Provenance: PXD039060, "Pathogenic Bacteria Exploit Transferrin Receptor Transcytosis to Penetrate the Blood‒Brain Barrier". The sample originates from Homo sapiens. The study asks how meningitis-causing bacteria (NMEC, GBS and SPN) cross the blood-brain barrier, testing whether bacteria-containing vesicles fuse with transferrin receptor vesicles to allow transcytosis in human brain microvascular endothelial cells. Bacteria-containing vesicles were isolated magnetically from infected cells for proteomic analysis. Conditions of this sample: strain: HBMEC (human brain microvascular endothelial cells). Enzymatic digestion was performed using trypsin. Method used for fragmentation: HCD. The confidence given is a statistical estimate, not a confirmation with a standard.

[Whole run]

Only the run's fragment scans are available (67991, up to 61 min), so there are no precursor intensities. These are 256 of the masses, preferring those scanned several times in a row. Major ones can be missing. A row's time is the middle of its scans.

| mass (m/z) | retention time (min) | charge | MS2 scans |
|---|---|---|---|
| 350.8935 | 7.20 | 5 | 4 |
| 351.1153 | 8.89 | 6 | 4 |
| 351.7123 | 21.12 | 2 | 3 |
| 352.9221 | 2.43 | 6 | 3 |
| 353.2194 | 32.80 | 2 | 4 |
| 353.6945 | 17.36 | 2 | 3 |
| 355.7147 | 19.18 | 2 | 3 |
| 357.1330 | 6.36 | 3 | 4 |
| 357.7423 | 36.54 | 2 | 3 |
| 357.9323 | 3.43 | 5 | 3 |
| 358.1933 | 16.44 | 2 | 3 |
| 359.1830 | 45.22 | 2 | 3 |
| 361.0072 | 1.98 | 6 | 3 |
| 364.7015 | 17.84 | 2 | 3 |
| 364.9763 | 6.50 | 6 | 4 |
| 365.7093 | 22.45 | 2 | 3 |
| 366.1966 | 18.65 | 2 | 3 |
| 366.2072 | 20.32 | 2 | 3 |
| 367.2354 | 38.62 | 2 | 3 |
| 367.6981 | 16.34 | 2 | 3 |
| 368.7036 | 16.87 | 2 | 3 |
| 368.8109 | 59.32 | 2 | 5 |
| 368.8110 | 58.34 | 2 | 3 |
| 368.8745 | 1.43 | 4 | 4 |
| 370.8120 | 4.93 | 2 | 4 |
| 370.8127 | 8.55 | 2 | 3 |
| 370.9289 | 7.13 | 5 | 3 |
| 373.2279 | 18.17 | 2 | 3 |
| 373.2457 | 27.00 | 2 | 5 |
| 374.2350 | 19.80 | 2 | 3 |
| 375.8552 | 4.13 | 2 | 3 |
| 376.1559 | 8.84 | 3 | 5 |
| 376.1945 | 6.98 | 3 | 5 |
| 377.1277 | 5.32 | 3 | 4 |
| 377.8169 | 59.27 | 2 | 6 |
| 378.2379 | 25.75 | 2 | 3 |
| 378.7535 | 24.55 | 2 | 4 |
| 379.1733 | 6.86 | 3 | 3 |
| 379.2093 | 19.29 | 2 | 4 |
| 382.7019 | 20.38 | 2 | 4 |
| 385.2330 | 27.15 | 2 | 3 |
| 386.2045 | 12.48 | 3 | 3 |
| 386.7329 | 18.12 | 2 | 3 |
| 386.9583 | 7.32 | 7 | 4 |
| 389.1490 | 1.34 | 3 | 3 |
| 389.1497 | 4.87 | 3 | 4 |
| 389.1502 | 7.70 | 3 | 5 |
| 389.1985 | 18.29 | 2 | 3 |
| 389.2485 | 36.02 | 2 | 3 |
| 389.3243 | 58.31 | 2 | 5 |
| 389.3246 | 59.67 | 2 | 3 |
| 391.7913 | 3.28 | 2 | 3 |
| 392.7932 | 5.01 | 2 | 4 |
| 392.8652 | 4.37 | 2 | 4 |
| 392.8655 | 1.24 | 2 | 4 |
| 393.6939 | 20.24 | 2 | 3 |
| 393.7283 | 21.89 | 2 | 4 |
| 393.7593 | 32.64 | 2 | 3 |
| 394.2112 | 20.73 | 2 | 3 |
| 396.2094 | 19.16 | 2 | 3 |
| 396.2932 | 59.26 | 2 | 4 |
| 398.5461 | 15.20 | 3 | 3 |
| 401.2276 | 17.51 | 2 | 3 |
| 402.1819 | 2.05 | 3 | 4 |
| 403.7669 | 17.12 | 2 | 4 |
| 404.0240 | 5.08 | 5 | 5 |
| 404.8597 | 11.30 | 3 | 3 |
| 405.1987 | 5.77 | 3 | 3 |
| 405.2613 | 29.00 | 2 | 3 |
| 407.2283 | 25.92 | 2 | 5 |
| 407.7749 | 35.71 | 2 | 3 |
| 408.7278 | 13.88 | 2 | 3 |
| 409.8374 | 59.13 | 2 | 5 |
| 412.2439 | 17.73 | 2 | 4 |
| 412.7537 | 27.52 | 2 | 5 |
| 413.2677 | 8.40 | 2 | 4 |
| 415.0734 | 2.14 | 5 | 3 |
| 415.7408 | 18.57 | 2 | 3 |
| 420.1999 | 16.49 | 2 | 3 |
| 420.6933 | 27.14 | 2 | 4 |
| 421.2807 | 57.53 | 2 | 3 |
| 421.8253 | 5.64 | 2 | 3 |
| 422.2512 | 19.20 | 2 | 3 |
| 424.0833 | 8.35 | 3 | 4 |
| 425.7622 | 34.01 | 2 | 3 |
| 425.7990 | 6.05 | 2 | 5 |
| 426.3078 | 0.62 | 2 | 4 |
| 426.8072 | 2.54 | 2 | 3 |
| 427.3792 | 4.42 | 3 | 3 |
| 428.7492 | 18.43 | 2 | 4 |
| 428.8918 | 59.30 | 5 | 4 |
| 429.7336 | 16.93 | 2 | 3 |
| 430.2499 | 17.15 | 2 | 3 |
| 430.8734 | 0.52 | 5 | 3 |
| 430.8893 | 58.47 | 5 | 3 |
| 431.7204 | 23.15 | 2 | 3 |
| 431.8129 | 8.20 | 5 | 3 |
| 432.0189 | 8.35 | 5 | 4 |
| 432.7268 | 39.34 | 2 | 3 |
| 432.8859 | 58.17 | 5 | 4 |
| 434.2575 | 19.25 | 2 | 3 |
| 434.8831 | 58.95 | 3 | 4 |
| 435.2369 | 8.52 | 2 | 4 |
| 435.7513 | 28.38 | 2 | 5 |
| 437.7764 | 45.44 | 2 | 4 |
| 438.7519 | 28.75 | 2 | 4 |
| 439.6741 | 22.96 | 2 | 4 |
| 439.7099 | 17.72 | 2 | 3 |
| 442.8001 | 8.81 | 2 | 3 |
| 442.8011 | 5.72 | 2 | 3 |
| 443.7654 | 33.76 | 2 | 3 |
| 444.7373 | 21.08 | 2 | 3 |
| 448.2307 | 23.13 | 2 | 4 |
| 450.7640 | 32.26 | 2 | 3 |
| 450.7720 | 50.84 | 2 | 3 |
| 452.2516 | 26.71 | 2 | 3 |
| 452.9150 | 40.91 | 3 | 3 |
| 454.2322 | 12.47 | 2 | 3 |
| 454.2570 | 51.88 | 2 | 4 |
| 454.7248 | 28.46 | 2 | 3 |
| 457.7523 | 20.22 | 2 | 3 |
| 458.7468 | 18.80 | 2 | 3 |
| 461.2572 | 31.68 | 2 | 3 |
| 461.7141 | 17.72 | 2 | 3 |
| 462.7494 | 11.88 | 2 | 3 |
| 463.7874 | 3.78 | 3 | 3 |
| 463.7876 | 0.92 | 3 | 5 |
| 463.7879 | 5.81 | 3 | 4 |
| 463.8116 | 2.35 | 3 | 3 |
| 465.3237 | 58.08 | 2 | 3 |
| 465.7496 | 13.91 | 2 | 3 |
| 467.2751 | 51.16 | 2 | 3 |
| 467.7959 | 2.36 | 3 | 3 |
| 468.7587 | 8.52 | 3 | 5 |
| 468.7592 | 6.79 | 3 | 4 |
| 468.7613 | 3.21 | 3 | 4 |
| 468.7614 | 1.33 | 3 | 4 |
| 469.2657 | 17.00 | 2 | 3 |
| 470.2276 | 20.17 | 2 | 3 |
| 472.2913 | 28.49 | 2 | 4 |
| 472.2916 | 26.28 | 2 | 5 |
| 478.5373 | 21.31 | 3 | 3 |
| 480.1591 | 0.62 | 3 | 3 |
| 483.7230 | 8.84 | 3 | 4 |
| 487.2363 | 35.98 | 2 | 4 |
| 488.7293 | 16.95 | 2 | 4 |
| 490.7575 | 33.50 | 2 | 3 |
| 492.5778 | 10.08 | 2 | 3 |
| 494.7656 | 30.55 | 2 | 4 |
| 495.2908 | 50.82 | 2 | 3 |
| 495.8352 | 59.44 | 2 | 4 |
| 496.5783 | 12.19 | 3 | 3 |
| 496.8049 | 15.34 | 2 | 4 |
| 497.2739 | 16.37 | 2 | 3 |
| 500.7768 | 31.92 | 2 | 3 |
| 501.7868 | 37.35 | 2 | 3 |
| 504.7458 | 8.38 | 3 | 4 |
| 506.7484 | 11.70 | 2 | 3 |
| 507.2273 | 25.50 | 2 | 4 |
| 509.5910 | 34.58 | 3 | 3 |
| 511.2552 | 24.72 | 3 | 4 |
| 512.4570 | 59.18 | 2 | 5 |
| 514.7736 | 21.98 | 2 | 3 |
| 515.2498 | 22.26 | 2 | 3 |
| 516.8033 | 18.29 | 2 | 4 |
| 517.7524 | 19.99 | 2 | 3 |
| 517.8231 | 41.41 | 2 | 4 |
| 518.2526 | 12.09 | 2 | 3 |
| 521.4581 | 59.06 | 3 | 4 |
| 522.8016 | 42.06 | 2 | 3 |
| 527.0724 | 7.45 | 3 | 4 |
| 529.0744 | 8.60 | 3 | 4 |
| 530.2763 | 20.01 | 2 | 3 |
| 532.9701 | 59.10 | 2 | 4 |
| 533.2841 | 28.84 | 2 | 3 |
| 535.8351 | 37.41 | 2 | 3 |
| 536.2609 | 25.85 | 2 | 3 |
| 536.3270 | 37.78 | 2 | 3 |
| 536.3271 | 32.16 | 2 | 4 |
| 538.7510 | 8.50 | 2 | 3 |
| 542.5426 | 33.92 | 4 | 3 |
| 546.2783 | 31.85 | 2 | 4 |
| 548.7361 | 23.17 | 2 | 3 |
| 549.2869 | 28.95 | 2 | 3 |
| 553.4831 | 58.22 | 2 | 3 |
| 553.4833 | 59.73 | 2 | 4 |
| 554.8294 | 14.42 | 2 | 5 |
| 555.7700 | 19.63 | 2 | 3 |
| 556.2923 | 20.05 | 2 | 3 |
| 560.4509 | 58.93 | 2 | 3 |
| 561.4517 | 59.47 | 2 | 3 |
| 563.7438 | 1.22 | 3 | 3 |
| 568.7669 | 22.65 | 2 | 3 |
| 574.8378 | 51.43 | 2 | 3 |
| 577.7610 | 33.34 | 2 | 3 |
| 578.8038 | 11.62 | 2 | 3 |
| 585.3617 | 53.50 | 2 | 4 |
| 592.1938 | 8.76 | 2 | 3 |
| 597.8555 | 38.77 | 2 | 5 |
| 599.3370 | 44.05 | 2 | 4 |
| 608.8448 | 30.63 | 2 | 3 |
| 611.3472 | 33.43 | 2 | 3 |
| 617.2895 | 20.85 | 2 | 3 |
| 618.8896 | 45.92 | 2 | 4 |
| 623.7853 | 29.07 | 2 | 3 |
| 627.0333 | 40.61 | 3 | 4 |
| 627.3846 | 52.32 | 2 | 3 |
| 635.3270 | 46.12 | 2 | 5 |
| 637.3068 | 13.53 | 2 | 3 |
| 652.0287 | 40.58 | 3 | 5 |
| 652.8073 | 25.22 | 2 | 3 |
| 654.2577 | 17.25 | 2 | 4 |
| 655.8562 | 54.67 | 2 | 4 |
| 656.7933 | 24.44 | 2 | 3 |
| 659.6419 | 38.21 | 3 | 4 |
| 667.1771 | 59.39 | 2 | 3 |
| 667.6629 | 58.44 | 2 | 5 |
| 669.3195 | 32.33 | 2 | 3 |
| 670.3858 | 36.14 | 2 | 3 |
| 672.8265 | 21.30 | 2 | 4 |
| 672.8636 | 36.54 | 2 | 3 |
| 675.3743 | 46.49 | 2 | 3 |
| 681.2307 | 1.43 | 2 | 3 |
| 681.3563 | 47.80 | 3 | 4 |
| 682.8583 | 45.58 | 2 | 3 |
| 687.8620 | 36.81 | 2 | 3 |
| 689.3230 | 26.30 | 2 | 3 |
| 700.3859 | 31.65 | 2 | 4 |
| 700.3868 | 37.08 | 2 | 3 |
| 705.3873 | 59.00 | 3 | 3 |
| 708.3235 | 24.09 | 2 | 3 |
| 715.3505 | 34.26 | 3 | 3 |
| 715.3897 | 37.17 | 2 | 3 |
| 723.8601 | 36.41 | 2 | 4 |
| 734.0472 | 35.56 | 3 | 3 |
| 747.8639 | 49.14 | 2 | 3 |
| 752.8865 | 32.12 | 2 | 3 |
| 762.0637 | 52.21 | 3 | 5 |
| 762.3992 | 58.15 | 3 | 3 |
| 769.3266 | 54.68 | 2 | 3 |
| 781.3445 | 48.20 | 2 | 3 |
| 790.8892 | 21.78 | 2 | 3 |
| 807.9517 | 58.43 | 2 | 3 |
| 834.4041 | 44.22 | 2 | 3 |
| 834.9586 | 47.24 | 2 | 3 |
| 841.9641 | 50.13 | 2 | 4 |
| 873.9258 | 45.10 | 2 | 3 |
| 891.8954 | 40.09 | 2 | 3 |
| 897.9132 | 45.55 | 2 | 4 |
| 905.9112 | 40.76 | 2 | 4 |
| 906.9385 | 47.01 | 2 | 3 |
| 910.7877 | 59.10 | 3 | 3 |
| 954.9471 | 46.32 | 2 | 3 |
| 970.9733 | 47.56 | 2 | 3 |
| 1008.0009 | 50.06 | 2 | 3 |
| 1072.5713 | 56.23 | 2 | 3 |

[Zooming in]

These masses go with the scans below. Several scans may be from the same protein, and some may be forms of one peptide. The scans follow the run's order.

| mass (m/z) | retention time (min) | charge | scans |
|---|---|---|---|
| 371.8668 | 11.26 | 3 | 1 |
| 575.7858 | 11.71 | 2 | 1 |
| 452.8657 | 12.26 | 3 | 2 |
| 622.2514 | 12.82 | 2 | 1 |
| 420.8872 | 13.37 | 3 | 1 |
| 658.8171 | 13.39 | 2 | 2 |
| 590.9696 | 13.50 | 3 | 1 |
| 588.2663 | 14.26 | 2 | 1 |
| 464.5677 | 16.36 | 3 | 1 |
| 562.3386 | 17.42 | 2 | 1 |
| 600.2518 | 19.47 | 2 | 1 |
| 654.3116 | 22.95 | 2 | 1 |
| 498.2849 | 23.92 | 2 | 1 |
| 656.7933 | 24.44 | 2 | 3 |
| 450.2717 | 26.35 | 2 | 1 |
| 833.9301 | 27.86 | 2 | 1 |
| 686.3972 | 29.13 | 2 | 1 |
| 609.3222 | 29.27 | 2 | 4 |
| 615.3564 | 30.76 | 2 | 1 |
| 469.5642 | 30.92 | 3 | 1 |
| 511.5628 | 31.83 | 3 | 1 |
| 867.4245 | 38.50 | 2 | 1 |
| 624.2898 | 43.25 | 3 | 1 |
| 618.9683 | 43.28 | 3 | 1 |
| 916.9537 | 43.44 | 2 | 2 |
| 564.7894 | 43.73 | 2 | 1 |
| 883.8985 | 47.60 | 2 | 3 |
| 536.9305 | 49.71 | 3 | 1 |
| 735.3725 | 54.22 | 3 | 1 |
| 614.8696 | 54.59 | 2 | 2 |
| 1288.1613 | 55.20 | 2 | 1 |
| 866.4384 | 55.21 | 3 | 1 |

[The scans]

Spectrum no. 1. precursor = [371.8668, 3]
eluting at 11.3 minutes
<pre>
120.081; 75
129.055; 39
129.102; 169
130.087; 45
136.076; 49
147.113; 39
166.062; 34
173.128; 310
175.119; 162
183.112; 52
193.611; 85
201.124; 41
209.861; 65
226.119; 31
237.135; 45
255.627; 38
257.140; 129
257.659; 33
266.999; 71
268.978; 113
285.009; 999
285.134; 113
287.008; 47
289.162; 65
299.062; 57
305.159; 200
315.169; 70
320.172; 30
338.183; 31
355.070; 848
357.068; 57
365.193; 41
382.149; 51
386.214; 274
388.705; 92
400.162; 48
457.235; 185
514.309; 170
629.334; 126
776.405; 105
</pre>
Suggested sequence: TVHFDKPNR
Estimated probability: 0.99
Assigned peaks: [(173.128, "a2"), (386.214, "y3"), (305.159, "y7+++"), (457.235, "y7++"), (514.309, "y4"), (175.119, "y1"), (629.334, "y5"), (776.405, "y6"), (388.705, "y6++"), (193.611, "y3++"), (120.081, "immonium F"), (315.169, "y5++"), (289.162, "y2"), (183.112, "b2-H2O"), (400.162, "int(HFD)"), (201.124, "b2"), (257.659, "y4++"), (338.183, "b3"), (320.172, "b3-H2O")]

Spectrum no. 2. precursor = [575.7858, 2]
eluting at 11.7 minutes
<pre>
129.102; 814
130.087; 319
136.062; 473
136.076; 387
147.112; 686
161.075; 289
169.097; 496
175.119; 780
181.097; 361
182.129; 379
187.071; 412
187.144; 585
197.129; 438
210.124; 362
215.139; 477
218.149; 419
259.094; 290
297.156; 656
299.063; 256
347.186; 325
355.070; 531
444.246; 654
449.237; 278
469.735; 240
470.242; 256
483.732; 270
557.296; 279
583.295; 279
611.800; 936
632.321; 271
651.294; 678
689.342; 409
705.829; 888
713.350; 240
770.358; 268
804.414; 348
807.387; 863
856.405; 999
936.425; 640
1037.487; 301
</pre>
Suggested sequence: ITEGVSDTNSK
Estimated probability: 0.99
Assigned peaks: [(807.387, "y8"), (129.102, "y1-H2O"), (147.112, "y1"), (651.294, "y6"), (936.425, "y9"), (187.144, "a2"), (215.139, "b2"), (197.129, "b2-H2O"), (130.087, "y1-NH3"), (1037.487, "y10"), (449.237, "y4")]

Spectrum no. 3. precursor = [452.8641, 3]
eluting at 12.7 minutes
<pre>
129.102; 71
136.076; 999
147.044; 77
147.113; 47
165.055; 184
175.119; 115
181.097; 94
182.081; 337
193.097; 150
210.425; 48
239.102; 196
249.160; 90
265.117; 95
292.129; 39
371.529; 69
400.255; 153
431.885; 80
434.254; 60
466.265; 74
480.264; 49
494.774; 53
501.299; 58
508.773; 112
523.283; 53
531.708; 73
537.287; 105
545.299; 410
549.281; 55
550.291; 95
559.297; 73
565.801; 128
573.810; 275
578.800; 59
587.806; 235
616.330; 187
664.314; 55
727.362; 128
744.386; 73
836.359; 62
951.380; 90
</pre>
Suggested sequence: IYEDGDDDMKR
Estimated probability: 0.99
Assigned peaks: [(136.076, "immonium Y"), (175.119, "y1"), (249.160, "a2"), (951.380, "y8"), (531.708, "y9-H2O++"), (836.359, "y7"), (434.254, "y3"), (549.281, "y4"), (664.314, "y5")]

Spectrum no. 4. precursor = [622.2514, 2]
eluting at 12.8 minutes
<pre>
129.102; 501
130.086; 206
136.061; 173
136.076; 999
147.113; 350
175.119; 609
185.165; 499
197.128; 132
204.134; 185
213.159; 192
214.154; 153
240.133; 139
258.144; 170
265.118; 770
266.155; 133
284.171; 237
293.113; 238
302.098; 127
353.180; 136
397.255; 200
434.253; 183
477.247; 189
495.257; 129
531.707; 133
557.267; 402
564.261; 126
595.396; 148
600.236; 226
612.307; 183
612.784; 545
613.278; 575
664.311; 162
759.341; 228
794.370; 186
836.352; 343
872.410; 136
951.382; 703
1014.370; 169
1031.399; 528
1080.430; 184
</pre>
Against scan 3, the neutral mass is about 113.08 Da lighter. Shared peaks include scan 3's y1, y3, y5, y7 and y8.
Suggested sequence: YEDGDDDMKR
Estimated probability: 0.99
Assigned peaks: [(136.076, "immonium Y"), (265.118, "a2"), (951.382, "y8"), (175.119, "y1"), (836.352, "y7"), (293.113, "b2"), (1080.430, "y9"), (434.253, "y3"), (664.311, "y5"), (531.707, "y9-H2O++"), (302.098, "int(EDG)")]

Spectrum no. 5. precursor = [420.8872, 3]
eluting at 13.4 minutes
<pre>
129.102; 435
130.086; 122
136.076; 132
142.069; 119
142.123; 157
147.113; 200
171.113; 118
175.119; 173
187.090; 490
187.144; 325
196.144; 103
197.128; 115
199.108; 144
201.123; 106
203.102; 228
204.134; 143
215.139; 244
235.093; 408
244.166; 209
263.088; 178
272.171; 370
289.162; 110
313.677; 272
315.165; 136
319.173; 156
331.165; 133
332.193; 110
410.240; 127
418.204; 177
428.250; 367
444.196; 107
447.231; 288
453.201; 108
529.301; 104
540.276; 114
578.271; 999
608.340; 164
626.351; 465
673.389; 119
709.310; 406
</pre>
Suggested sequence: TEDNKDLIQGK
Estimated probability: 0.85
Assigned peaks: [(129.102, "y1-H2O"), (428.250, "y4-NH3"), (203.102, "a2"), (147.113, "y1"), (204.134, "y2"), (315.165, "y3-NH3"), (130.086, "y1-NH3"), (673.389, "y6"), (332.193, "y3")]

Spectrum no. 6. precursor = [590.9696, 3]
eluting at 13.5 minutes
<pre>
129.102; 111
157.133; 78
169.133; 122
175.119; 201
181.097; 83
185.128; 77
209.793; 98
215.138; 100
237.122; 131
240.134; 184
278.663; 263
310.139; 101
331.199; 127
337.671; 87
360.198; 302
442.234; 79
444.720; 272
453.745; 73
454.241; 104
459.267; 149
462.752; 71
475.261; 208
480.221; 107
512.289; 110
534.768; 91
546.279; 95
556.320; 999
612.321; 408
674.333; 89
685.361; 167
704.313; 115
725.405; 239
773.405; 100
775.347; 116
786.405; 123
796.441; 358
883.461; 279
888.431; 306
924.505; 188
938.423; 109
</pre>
Suggested sequence: IASHHQVDPTEPVGGAR
Estimated probability: 0.99
Assigned peaks: [(556.320, "y6"), (888.431, "b8"), (360.198, "y4"), (883.461, "y9"), (444.720, "b8++"), (278.663, "y6++"), (175.119, "y1"), (685.361, "y7"), (459.267, "y5"), (786.405, "y8"), (480.221, "int(HQVD)"), (773.405, "b7"), (546.279, "b5"), (534.768, "b10-H2O++"), (674.333, "b6"), (337.671, "b6++"), (442.234, "y9++"), (157.133, "a2"), (185.128, "b2")]

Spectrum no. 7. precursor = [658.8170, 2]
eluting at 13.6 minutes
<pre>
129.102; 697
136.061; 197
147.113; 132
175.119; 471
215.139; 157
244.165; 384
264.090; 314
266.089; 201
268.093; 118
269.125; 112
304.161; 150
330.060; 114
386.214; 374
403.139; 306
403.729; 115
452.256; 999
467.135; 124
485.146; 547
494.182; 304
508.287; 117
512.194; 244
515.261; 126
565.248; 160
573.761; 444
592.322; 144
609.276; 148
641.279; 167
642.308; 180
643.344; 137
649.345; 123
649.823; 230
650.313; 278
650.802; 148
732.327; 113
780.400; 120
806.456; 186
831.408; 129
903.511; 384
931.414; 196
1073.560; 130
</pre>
Suggested sequence: VAPAQPSEEGPGR with a sodium ion in place of a proton (+21.982 Da) (unlocalised)
Estimated probability: 0.40
Assigned peaks: [(175.119, "y1"), (573.761, "y11++"), (386.214, "y4"), (931.414, "b9"), (565.248, "y11-NH3++"), (609.276, "y12++"), (515.261, "y5")]

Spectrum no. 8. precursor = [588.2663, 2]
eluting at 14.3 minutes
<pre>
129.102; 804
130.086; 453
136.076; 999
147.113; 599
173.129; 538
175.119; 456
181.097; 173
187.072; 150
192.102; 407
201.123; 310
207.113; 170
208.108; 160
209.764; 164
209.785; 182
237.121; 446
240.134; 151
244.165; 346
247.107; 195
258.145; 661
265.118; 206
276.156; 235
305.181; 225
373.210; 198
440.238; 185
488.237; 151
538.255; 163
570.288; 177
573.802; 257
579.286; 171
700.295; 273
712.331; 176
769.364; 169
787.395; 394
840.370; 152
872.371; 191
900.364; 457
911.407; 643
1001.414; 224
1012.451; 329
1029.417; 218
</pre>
Suggested sequence: YTAQVDAEEK with a sodium ion in place of a proton (+21.982 Da); the site is not settled
Estimated probability: 0.90
Assigned peaks: [(136.076, "immonium Y"), (129.102, "y1-H2O"), (258.145, "y2-H2O"), (911.407, "y8"), (147.113, "y1"), (900.364, "b8"), (130.086, "y1-NH3"), (237.121, "a2"), (1012.451, "y9"), (700.295, "b6"), (276.156, "y2"), (1001.414, "a9"), (1029.417, "b9"), (265.118, "b2"), (247.107, "b2-H2O"), (872.371, "a8"), (840.370, "y7")]

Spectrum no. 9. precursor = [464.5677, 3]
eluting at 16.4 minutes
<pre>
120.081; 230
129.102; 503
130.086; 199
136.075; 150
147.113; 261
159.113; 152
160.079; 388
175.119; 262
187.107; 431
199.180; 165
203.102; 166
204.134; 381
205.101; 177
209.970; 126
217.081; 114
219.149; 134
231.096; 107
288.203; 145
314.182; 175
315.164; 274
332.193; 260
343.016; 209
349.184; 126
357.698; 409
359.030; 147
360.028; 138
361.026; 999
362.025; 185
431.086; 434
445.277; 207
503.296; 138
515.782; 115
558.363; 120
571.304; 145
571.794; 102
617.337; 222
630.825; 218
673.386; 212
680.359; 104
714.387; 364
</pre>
Compared with scan 5, the neutral mass is about 131.04 Da heavier. The peaks in common include that scan's y1, y2, y3 and y6.
Suggested sequence: MTEDNKDLIQGK
Estimated probability: 0.99
Assigned peaks: [(129.102, "y1-H2O"), (187.107, "y2-NH3"), (204.134, "y2"), (315.164, "y3-NH3"), (147.113, "y1"), (332.193, "y3"), (630.825, "y11++"), (673.386, "y6"), (445.277, "y4"), (130.086, "y1-NH3"), (205.101, "a2"), (314.182, "y3-H2O"), (558.363, "y5"), (515.782, "y9++"), (571.794, "y10-NH3++")]

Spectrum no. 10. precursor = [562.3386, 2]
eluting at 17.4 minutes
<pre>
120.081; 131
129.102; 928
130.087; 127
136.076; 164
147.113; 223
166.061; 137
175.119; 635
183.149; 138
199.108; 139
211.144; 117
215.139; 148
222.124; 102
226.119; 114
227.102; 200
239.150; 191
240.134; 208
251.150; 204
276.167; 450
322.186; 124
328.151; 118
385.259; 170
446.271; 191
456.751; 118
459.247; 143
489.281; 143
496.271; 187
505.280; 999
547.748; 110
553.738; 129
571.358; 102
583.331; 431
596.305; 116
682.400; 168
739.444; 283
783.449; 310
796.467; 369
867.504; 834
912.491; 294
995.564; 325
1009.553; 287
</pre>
Suggested sequence: KQAGPASVPLR
Estimated probability: 0.90
Assigned peaks: [(867.504, "y9"), (175.119, "y1"), (796.467, "y8"), (995.564, "y10"), (739.444, "y7"), (240.134, "b2-NH3"), (239.150, "b2-H2O"), (385.259, "y3"), (489.281, "y10-H2O++"), (226.119, "int(AGP)"), (571.358, "y5")]

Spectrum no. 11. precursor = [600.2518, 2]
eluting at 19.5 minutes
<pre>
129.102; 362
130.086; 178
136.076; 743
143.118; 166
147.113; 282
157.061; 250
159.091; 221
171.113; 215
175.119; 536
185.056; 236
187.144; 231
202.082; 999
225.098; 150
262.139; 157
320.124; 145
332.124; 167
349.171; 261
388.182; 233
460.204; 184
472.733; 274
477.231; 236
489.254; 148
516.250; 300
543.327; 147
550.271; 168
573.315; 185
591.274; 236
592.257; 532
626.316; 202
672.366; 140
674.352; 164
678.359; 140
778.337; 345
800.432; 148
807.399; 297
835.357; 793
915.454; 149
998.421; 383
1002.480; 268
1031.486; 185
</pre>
Suggested sequence: SNYGWDQSDK
Estimated probability: 0.99
Assigned peaks: [(202.082, "b2"), (835.357, "y7"), (136.076, "immonium Y"), (592.257, "y5"), (998.421, "y8"), (129.102, "y1-H2O"), (778.337, "y6"), (147.113, "y1"), (349.171, "y3"), (477.231, "y4"), (185.056, "b2-NH3"), (159.091, "immonium W"), (460.204, "y4-NH3"), (130.086, "y1-NH3"), (262.139, "y2")]

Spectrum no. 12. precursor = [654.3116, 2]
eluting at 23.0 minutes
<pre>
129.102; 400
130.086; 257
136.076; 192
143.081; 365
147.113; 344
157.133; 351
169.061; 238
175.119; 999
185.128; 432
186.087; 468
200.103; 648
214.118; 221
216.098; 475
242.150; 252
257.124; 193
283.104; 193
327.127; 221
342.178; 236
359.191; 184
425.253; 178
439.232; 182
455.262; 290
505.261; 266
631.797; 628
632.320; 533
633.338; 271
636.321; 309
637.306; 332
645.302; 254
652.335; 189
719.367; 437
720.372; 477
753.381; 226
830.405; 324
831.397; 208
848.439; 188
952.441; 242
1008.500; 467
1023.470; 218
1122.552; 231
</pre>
Suggested sequence: GQNPSATFGDVSK
Estimated probability: 0.90
Assigned peaks: [(186.087, "b2"), (1008.500, "y10"), (129.102, "y1-H2O"), (147.113, "y1"), (505.261, "y5"), (130.086, "y1-NH3"), (169.061, "b2-NH3"), (1122.552, "y11"), (753.381, "y7"), (283.104, "b3-NH3"), (652.335, "y6")]

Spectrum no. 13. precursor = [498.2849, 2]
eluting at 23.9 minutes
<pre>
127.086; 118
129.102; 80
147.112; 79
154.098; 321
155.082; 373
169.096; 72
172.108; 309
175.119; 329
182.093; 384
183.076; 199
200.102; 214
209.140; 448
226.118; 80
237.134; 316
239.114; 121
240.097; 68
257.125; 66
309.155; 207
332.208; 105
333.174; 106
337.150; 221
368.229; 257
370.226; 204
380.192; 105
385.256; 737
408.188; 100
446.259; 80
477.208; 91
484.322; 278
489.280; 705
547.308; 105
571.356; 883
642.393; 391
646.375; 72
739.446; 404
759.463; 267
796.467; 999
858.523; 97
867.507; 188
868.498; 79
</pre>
Compared with scan 10, this peptide measures about 128.11 Da lighter. The peaks in common include that scan's y1, y3, y5, y7, y8 and y9.
Suggested sequence: QAGPASVPLR
Estimated probability: 0.99
Assigned peaks: [(796.467, "y8"), (571.356, "y5"), (385.256, "y3"), (489.280, "prec-H2O++"), (739.446, "y7"), (642.393, "y6"), (182.093, "b2-H2O"), (155.082, "int(GP)"), (175.119, "y1"), (172.108, "a2"), (484.322, "y4"), (368.229, "y3-NH3"), (337.150, "b4-NH3"), (200.102, "b2"), (370.226, "y7++"), (183.076, "b2-NH3"), (867.507, "y9"), (239.114, "b3-H2O"), (127.086, "int(GP-CO)"), (408.188, "b5-NH3"), (226.118, "int(AGP)"), (169.096, "int(PA)"), (240.097, "b3-NH3"), (257.125, "b3")]
Probable co-eluting peptide: HVLVTLGEK [z=2] - y1 147.112, b2 237.134, y3 333.174, y4 446.259, y5 547.308, y6 646.375, y7 759.463

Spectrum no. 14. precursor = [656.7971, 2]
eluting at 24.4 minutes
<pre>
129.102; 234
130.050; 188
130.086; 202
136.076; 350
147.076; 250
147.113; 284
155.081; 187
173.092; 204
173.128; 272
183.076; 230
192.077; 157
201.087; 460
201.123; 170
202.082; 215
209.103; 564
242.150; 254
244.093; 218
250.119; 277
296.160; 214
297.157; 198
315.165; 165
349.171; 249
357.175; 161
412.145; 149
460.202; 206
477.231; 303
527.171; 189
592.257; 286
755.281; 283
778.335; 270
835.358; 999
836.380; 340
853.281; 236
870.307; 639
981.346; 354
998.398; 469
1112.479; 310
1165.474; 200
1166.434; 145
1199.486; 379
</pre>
Against scan 11, the neutral mass is about 113.09 Da heavier. Shared peaks include that scan's y1, y3, y4, y5, y6 and y7. Shifted by that mass: that scan's b2 to 315.165 (b3 here).
Suggested sequence: ISNYGWDQSDK
Estimated probability: 0.99
Assigned peaks: [(835.358, "y7"), (1199.486, "y10"), (136.076, "immonium Y"), (477.231, "y4"), (592.257, "y5"), (147.113, "y1"), (173.128, "a2"), (778.335, "y6"), (349.171, "y3"), (129.102, "y1-H2O"), (244.093, "int(DQ)"), (202.082, "int(SN)"), (460.202, "y4-NH3"), (130.086, "y1-NH3"), (297.157, "b3-H2O"), (201.123, "b2"), (315.165, "b3")]

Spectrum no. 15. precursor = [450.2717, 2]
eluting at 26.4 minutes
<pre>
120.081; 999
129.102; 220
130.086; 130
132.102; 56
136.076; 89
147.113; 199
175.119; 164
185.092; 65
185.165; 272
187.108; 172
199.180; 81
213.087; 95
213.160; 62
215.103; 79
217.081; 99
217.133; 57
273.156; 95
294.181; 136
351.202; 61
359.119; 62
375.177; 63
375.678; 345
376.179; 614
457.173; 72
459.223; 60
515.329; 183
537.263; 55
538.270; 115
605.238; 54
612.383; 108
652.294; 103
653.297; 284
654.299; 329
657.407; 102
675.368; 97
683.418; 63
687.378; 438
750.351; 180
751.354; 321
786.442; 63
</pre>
Suggested sequence: LVGDVIQR
Estimated probability: 0.99
Assigned peaks: [(687.378, "y6"), (185.165, "a2"), (515.329, "y4"), (175.119, "y1"), (786.442, "y7"), (213.160, "b2")]

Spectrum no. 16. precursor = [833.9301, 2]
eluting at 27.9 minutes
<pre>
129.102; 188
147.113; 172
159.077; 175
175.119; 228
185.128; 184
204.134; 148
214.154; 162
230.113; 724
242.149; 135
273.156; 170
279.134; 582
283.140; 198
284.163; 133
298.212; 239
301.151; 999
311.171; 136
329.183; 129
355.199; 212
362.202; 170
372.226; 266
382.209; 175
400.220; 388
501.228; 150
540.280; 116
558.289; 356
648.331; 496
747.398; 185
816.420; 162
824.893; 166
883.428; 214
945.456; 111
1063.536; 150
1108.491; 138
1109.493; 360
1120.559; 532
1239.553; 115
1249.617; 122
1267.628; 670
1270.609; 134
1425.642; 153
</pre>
Suggested sequence: TGAAVFGTQSVGTQSAGK
Estimated probability: 0.99
Assigned peaks: [(301.151, "b4"), (230.113, "b3"), (1267.628, "y13"), (1120.559, "y12"), (648.331, "y7"), (400.220, "b5"), (372.226, "a5"), (283.140, "b4-H2O"), (129.102, "y1-H2O"), (747.398, "y8"), (382.209, "b5-H2O"), (159.077, "b2"), (147.113, "y1"), (362.202, "y4"), (273.156, "a4"), (816.420, "y9-H2O"), (1063.536, "y11"), (204.134, "y2"), (242.149, "int(AAV)"), (1249.617, "y13-H2O"), (945.456, "y10-NH3")]

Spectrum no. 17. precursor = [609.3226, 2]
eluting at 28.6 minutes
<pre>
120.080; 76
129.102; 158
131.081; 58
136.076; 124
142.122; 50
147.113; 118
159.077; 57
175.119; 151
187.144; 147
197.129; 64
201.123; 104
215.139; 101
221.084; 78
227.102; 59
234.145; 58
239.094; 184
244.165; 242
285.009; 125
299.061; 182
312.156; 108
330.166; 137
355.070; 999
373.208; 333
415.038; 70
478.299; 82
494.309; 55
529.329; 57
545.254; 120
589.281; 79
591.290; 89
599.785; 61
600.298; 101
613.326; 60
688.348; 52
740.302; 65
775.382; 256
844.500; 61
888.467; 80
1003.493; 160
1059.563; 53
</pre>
Suggested sequence: GTGSADSIATLPK
Estimated probability: 0.75
Assigned peaks: [(244.165, "y2"), (129.102, "y1-H2O"), (147.113, "y1"), (131.081, "a2"), (529.329, "y5"), (159.077, "b2"), (1059.563, "y11")]

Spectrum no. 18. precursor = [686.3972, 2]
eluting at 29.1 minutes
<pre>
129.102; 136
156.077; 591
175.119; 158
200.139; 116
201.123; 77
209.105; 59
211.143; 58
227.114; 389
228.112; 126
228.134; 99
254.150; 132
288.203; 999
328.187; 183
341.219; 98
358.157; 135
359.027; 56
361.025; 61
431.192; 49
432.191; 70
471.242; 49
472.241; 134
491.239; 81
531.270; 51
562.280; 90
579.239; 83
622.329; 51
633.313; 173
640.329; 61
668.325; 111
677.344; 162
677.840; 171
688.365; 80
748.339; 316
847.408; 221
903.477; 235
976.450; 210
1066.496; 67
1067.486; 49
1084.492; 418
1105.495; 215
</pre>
Suggested sequence: NLLKPISVEGSSK
Estimated probability: 0.55
Assigned peaks: [(903.477, "y9"), (129.102, "y1-H2O"), (200.139, "a2"), (228.134, "b2"), (341.219, "b3")]

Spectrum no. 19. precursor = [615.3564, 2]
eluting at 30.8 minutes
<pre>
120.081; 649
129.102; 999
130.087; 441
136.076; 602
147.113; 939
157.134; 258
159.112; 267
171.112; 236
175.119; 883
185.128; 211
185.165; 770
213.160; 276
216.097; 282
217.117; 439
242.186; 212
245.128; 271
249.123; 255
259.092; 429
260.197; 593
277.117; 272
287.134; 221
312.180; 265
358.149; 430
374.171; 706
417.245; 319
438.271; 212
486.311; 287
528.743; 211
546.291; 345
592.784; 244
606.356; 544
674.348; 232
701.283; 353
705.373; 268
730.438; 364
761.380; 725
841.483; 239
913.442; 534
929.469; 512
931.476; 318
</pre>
Suggested sequence: EELKEELVLK
Estimated probability: 0.90
Assigned peaks: [(129.102, "y1-H2O"), (147.113, "y1"), (260.197, "y2"), (130.087, "y1-NH3"), (259.092, "b2"), (730.438, "y6"), (486.311, "y8++"), (242.186, "y2-H2O")]
Probable co-eluting peptide: IVYGHLDDPASQEIER [z=3] - y1 175.119, b2 213.160, y3 417.245, y4 546.291, y5 674.348, y6 761.380, b8 913.442, y8 929.469

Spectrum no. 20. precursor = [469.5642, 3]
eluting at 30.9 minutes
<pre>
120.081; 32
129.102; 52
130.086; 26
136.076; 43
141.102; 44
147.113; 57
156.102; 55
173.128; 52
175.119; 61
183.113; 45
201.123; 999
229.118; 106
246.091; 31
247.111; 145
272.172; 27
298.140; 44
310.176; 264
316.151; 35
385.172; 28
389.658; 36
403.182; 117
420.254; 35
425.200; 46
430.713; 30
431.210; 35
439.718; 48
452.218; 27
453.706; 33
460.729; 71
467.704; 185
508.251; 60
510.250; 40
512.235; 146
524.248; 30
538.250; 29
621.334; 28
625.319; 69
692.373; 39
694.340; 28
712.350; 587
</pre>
Suggested sequence: VGHSTAHDEIIPM
Estimated probability: 0.75
Assigned peaks: [(467.704, "b9++"), (247.111, "y2"), (403.182, "b8++"), (129.102, "a2"), (524.248, "b10++")]

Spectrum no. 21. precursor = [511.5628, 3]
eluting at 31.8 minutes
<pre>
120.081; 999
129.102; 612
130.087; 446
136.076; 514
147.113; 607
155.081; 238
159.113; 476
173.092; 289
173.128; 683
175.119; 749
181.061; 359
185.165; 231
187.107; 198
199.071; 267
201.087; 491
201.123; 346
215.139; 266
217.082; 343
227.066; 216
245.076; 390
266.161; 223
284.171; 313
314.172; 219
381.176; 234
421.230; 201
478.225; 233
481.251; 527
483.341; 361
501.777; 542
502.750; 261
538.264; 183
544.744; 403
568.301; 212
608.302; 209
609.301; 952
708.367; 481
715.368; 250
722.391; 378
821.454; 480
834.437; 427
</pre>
Suggested sequence: EDSLDEEFFHHK
Estimated probability: 0.99
Assigned peaks: [(120.081, "immonium F"), (129.102, "y1-H2O"), (147.113, "y1"), (130.087, "y1-NH3"), (544.744, "y8++"), (245.076, "b2"), (217.082, "a2"), (284.171, "y2"), (715.368, "y5"), (478.225, "y7-H2O++"), (266.161, "y2-H2O"), (227.066, "b2-H2O"), (568.301, "y4"), (421.230, "y3")]

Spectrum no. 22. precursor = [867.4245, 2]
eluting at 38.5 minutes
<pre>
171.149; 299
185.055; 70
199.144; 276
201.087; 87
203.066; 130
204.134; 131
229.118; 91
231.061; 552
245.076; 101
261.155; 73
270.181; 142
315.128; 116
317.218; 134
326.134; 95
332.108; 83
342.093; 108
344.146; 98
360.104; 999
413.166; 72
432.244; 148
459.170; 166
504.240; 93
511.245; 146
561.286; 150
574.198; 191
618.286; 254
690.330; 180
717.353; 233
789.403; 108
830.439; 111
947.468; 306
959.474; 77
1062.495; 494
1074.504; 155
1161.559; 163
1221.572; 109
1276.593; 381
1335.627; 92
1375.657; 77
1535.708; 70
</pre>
Suggested sequence: VVAENFDEIVNNENK
Estimated probability: 0.99
Assigned peaks: [(171.149, "a2"), (199.144, "b2"), (618.286, "y5"), (717.353, "y6"), (1074.504, "y9"), (270.181, "b3"), (315.128, "int(AEN)"), (830.439, "y7"), (1221.572, "y10"), (504.240, "y4"), (1335.627, "y11"), (959.474, "y8"), (261.155, "y2"), (1535.708, "y13")]

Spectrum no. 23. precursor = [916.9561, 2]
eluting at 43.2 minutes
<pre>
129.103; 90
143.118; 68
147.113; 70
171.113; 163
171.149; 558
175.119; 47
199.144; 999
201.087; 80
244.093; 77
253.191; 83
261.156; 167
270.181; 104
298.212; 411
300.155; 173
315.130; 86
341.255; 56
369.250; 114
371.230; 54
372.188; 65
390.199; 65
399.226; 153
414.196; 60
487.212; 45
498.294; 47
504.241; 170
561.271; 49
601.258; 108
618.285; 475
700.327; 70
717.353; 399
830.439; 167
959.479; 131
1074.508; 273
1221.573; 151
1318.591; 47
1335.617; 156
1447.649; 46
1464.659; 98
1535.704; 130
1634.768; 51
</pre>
Compared with scan 22, the neutral mass is about 99.06 Da heavier. The peaks in common include scan 22's y5, y6, y7, y8, y9, y10, y11 and y13. Shifted by that mass: that scan's b3 to 369.250 (b4 here).
Suggested sequence: VVVAENFDEIVNNENK
Estimated probability: 0.99
Assigned peaks: [(199.144, "b2"), (171.149, "a2"), (618.285, "y5"), (298.212, "b3"), (717.353, "y6"), (1074.508, "y9"), (300.155, "int(VAE)"), (504.241, "y4"), (261.156, "y2"), (830.439, "y7"), (171.113, "int(VA)"), (1335.617, "y11"), (399.226, "int(VVAE)"), (1221.573, "y10"), (959.479, "y8"), (1535.704, "y13"), (369.250, "b4"), (601.258, "y5-NH3"), (270.181, "int(VVA)"), (1464.659, "y12"), (129.103, "y1-H2O"), (315.130, "int(AEN)"), (201.087, "int(AE)"), (244.093, "int(EN)"), (700.327, "y6-NH3"), (147.113, "y1"), (143.118, "int(VA-CO)"), (390.199, "y3"), (372.188, "y3-H2O"), (414.196, "int(VAEN)"), (341.255, "a4"), (1634.768, "y14"), (498.294, "b5"), (1318.591, "y11-NH3"), (487.212, "y4-NH3")]

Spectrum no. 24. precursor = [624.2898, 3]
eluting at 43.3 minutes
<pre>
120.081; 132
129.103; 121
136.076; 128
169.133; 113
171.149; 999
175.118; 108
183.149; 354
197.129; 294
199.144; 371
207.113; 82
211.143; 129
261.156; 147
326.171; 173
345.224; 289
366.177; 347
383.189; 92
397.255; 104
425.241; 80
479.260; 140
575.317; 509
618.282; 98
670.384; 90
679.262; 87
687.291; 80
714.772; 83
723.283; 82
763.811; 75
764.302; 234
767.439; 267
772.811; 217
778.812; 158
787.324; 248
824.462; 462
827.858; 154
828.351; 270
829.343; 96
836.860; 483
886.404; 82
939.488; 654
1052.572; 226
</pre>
Suggested sequence: VVVAENFDEIVNNENK + a calcium ion in place of two protons (+37.947 Da) (site open)
Estimated probability: 0.40
Assigned peaks: [(171.149, "a2"), (836.860, "y14++"), (199.144, "b2"), (828.351, "y14-NH3++"), (787.324, "y13++"), (778.812, "y13-NH3++"), (827.858, "y14-H2O++"), (261.156, "y2"), (120.081, "immonium F"), (129.103, "y1-H2O"), (618.282, "y5"), (687.291, "y11++")]

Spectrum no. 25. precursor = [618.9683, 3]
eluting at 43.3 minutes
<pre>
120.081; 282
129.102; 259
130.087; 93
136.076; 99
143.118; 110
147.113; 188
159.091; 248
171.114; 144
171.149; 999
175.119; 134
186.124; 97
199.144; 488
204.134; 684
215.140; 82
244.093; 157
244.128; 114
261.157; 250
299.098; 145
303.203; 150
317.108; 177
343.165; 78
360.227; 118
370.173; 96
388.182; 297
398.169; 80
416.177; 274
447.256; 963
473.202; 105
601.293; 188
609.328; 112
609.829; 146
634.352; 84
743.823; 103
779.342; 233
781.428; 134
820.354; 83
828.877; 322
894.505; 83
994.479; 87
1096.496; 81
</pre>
Suggested sequence: VVVAENFDEIVNNENK and a sodium ion in place of a proton (+21.982 Da), position not fixed by the fragments
Estimated probability: 0.40
Assigned peaks: [(171.149, "a2"), (199.144, "b2"), (828.877, "y14++"), (120.081, "immonium F"), (129.102, "y1-H2O"), (261.157, "y2"), (779.342, "y13++"), (147.113, "y1"), (244.128, "y2-NH3"), (743.823, "y12++"), (370.173, "y6++"), (130.087, "y1-NH3"), (1096.496, "y9")]

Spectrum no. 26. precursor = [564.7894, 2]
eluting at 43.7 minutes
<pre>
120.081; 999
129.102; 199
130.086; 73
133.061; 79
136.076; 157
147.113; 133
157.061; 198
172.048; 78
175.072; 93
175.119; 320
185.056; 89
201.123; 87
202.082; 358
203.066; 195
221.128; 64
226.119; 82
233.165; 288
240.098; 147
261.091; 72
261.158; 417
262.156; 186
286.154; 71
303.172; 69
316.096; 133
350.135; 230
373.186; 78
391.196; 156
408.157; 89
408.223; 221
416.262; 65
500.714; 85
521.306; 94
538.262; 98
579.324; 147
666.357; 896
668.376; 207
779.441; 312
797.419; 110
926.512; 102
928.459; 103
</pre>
Suggested sequence: SDFISYLQR
Estimated probability: 0.99
Assigned peaks: [(120.081, "immonium F"), (666.357, "y5"), (261.158, "int(FI)"), (175.119, "y1"), (779.441, "y6"), (233.165, "int(FI-CO)"), (350.135, "b3"), (203.066, "b2"), (136.076, "immonium Y"), (579.324, "y4"), (926.512, "y7"), (175.072, "a2"), (185.056, "b2-H2O"), (201.123, "int(IS)"), (286.154, "y2-NH3"), (416.262, "y3")]

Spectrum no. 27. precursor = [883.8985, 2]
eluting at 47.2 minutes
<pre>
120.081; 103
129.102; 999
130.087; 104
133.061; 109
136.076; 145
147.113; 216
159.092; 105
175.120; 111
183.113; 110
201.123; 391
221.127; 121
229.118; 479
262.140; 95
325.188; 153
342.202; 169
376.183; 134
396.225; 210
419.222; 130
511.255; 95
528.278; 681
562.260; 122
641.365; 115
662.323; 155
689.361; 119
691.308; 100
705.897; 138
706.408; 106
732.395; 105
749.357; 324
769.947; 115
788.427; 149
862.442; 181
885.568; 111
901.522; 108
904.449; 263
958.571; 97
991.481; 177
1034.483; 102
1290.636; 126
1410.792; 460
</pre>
Suggested sequence: TFTDHMLMVEWNDK
Estimated probability: 0.90
Assigned peaks: [(129.102, "y1-H2O"), (147.113, "y1"), (376.183, "y3"), (562.260, "y4"), (221.127, "a2"), (159.092, "immonium W"), (130.087, "y1-NH3"), (120.081, "immonium F"), (1034.483, "y8"), (691.308, "y5"), (262.140, "y2")]

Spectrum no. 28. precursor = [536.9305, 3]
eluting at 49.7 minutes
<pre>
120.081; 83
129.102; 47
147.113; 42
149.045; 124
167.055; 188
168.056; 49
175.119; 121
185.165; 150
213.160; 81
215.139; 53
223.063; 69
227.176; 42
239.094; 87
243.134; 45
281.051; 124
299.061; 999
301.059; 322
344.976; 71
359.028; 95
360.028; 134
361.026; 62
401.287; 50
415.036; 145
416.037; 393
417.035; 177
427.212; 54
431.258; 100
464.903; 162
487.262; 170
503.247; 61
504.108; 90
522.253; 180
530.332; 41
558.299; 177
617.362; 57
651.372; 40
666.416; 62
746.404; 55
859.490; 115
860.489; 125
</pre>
Suggested sequence: TDLHAFENLEIIR, carrying a calcium ion in place of two protons (+37.947 Da) at an undetermined site
Estimated probability: 0.40
Assigned peaks: [(464.903, "y11+++"), (175.119, "y1"), (120.081, "immonium F"), (503.247, "y12+++"), (427.212, "y10+++"), (401.287, "y3"), (530.332, "y4")]

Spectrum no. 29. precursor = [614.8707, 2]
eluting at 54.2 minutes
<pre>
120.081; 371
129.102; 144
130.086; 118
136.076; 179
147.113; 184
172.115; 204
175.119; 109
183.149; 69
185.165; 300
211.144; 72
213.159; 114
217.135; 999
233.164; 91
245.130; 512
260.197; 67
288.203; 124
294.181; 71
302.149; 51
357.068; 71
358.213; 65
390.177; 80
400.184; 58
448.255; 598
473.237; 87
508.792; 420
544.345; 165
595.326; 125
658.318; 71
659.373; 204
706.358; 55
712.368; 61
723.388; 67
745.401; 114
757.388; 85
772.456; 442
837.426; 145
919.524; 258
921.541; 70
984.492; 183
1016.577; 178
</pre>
Suggested sequence: PPLVTTNFLVK
Estimated probability: 0.55
Assigned peaks: [(120.081, "immonium F"), (147.113, "y1"), (129.102, "y1-H2O"), (130.086, "y1-NH3"), (921.541, "y8")]

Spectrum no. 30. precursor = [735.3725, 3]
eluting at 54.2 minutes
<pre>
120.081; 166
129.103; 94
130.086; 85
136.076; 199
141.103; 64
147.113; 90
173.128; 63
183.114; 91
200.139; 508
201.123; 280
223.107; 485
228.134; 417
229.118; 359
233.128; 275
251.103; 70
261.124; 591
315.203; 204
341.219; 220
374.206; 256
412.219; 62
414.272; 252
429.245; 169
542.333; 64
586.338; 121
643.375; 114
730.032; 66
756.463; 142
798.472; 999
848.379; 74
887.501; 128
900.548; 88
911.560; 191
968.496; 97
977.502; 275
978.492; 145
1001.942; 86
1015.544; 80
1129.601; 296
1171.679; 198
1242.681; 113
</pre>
Suggested sequence: unidentified

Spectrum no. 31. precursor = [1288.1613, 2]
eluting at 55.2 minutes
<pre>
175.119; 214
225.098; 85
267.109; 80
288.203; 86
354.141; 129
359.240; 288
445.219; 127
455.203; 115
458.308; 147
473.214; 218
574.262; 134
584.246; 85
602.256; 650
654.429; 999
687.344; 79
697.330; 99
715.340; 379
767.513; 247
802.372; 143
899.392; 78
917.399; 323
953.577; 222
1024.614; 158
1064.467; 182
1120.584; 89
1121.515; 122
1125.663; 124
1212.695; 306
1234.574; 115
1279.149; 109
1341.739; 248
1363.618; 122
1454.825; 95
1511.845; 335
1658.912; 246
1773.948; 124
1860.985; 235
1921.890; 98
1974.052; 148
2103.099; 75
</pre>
Suggested sequence: TFSHELSDFGLESTAGEIPVVAIR
Estimated probability: 0.99
Assigned peaks: [(654.429, "y6"), (602.256, "b5"), (715.340, "b6"), (1511.845, "y15"), (917.399, "b8"), (1212.695, "y12"), (359.240, "y3"), (1341.739, "y13"), (767.513, "y7"), (1658.912, "y16"), (1860.985, "y18"), (953.577, "y9"), (473.214, "b4"), (175.119, "y1"), (1064.467, "b9"), (1024.614, "y10"), (1974.052, "y19"), (458.308, "y4"), (802.372, "b7"), (574.262, "a5"), (354.141, "int(SHE)"), (445.219, "a4"), (1125.663, "y11"), (1773.948, "y17"), (1363.618, "b12"), (1234.574, "b11"), (455.203, "b4-H2O"), (1279.149, "prec-H2O++"), (697.330, "b6-H2O"), (1921.890, "b18"), (1454.825, "y14"), (1120.584, "y21++"), (288.203, "y2"), (225.098, "int(SH)"), (584.246, "b5-H2O"), (267.109, "int(HE)"), (687.344, "a6"), (899.392, "b8-H2O"), (2103.099, "y20")]

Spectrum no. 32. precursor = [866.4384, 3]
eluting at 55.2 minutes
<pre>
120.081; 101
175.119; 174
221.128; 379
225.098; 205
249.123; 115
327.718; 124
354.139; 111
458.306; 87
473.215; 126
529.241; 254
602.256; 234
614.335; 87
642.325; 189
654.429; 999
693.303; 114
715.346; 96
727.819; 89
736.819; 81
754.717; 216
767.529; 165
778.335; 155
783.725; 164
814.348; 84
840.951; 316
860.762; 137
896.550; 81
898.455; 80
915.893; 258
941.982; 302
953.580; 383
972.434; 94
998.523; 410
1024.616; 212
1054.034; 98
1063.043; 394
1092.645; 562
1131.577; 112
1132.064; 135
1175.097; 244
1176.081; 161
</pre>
Relative to scan 31, this peptide measures about 21.99 Da heavier. Recurring here: that scan's b4, b5, b6, y1, y4, y6, y9 and y10. Moved by the same mass, divided by the ion's charge: scan 31's y21++ to 1131.577.
Suggested sequence: TFSHELSDFGLESTAGEIPVVAIR + a sodium ion in place of a proton (+21.982 Da) (site open)
Estimated probability: 0.90
Assigned peaks: [(654.429, "y6"), (998.523, "y19++"), (1063.043, "y20++"), (953.580, "y9"), (221.128, "a2"), (941.982, "y18++"), (915.893, "b17++"), (1175.097, "y22++"), (602.256, "b5"), (754.717, "y21+++"), (1024.616, "y10"), (225.098, "int(SH)"), (175.119, "y1"), (783.725, "y22+++"), (778.335, "b14-H2O++"), (860.762, "prec-NH3+++"), (473.215, "b4"), (327.718, "y6++"), (249.123, "b2"), (693.303, "b12++"), (1131.577, "y21++"), (354.139, "int(SHE)"), (120.081, "immonium F"), (1054.034, "y20-H2O++"), (715.346, "b6"), (972.434, "b18++"), (727.819, "b13-H2O++"), (458.306, "y4"), (736.819, "b13++"), (896.550, "y8"), (898.455, "y17++")]

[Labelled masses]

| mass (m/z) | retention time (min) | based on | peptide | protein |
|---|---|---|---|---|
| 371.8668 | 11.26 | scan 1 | TVHFDKPNR | RELCH |
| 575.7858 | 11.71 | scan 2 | ITEGVSDTNSK | UEVLD |
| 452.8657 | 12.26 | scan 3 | IYEDGDDDMKR | CACYBP |
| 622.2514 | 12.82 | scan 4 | YEDGDDDMKR | CACYBP |
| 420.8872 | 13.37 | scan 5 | TEDNKDLIQGK | PDIA3 |
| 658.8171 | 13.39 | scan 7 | VAPAQPSEEGPGR and a sodium ion in place of a proton (+21.982 Da), position not fixed by the fragments (only a guess) | EIF4B, if the peptide is right |
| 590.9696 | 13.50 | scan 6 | IASHHQVDPTEPVGGAR | PEG10 |
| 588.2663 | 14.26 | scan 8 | YTAQVDAEEK + a sodium ion in place of a proton (+21.982 Da) (site open) | ATP5PD |
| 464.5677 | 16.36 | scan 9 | MTEDNKDLIQGK | PDIA3 |
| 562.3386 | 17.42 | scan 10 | KQAGPASVPLR | PDIA3 |
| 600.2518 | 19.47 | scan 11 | SNYGWDQSDK | CACYBP |
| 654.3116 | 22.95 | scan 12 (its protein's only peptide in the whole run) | GQNPSATFGDVSK | TOX2 (rests on one peptide) |
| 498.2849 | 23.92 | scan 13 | QAGPASVPLR | PDIA3 |
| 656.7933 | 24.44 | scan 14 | ISNYGWDQSDK | CACYBP |
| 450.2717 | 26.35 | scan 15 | LVGDVIQR | NME4 |
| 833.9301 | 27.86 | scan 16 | TGAAVFGTQSVGTQSAGK | RANBP2 |
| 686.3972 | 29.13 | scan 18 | NLLKPISVEGSSK (uncertain) | CACYBP, if the peptide is right |
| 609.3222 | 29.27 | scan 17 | GTGSADSIATLPK (uncertain) | ERCC6L, if the peptide is right |
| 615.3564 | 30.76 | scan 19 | EELKEELVLK | MIA3 |
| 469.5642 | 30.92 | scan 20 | VGHSTAHDEIIPM (uncertain) | MLEC, if the peptide is right |
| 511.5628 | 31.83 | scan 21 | EDSLDEEFFHHK | MIA3 |
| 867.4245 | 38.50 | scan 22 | VVAENFDEIVNNENK | PDIA3 |
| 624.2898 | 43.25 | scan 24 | VVVAENFDEIVNNENK, carrying a calcium ion in place of two protons (+37.947 Da) at an undetermined site (only a guess) | PDIA3, if the peptide is right |
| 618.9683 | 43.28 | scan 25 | VVVAENFDEIVNNENK with a sodium ion in place of a proton (+21.982 Da) (unlocalised) (only a guess) | PDIA3, if the peptide is right |
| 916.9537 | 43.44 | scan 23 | VVVAENFDEIVNNENK | PDIA3 |
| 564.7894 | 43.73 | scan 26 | SDFISYLQR | PDIA3 |
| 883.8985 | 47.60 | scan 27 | TFTDHMLMVEWNDK | BCAT2 |
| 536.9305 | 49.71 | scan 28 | TDLHAFENLEIIR and a calcium ion in place of two protons (+37.947 Da), position not fixed by the fragments (only a guess) | EGFR, if the peptide is right |
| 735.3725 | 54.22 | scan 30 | unknown | - |
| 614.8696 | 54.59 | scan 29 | PPLVTTNFLVK (uncertain) | SEC24C, if the peptide is right |
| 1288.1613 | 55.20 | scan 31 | TFSHELSDFGLESTAGEIPVVAIR | PDIA3 |
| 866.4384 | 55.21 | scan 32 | TFSHELSDFGLESTAGEIPVVAIR and a sodium ion in place of a proton (+21.982 Da), position not fixed by the fragments | PDIA3 |

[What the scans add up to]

- Scans 3, 4, 11 and 14: 4 peptides of Calcyclin-binding protein (CACYBP, Q9HB71). These scans cover residues 75-85 and 198-208 of its 228 residues. Scan 18 may belong here too.
- Scans 5, 9, 10, 13, 22, 23, 26, 31 and 32: 8 peptides of Protein disulfide-isomerase A3 (PDIA3, P30101). These scans cover residues 130-140, 247-258, 306-329, 380-395 and 474-482 of its 505 residues. Scans 24 and 25 may belong here too.
- Scans 19 and 21: 2 peptides of Transport and Golgi organization protein 1 homolog (MIA3, Q5JRA6). These scans cover residues 616-625 and 684-695 of its 1907 residues.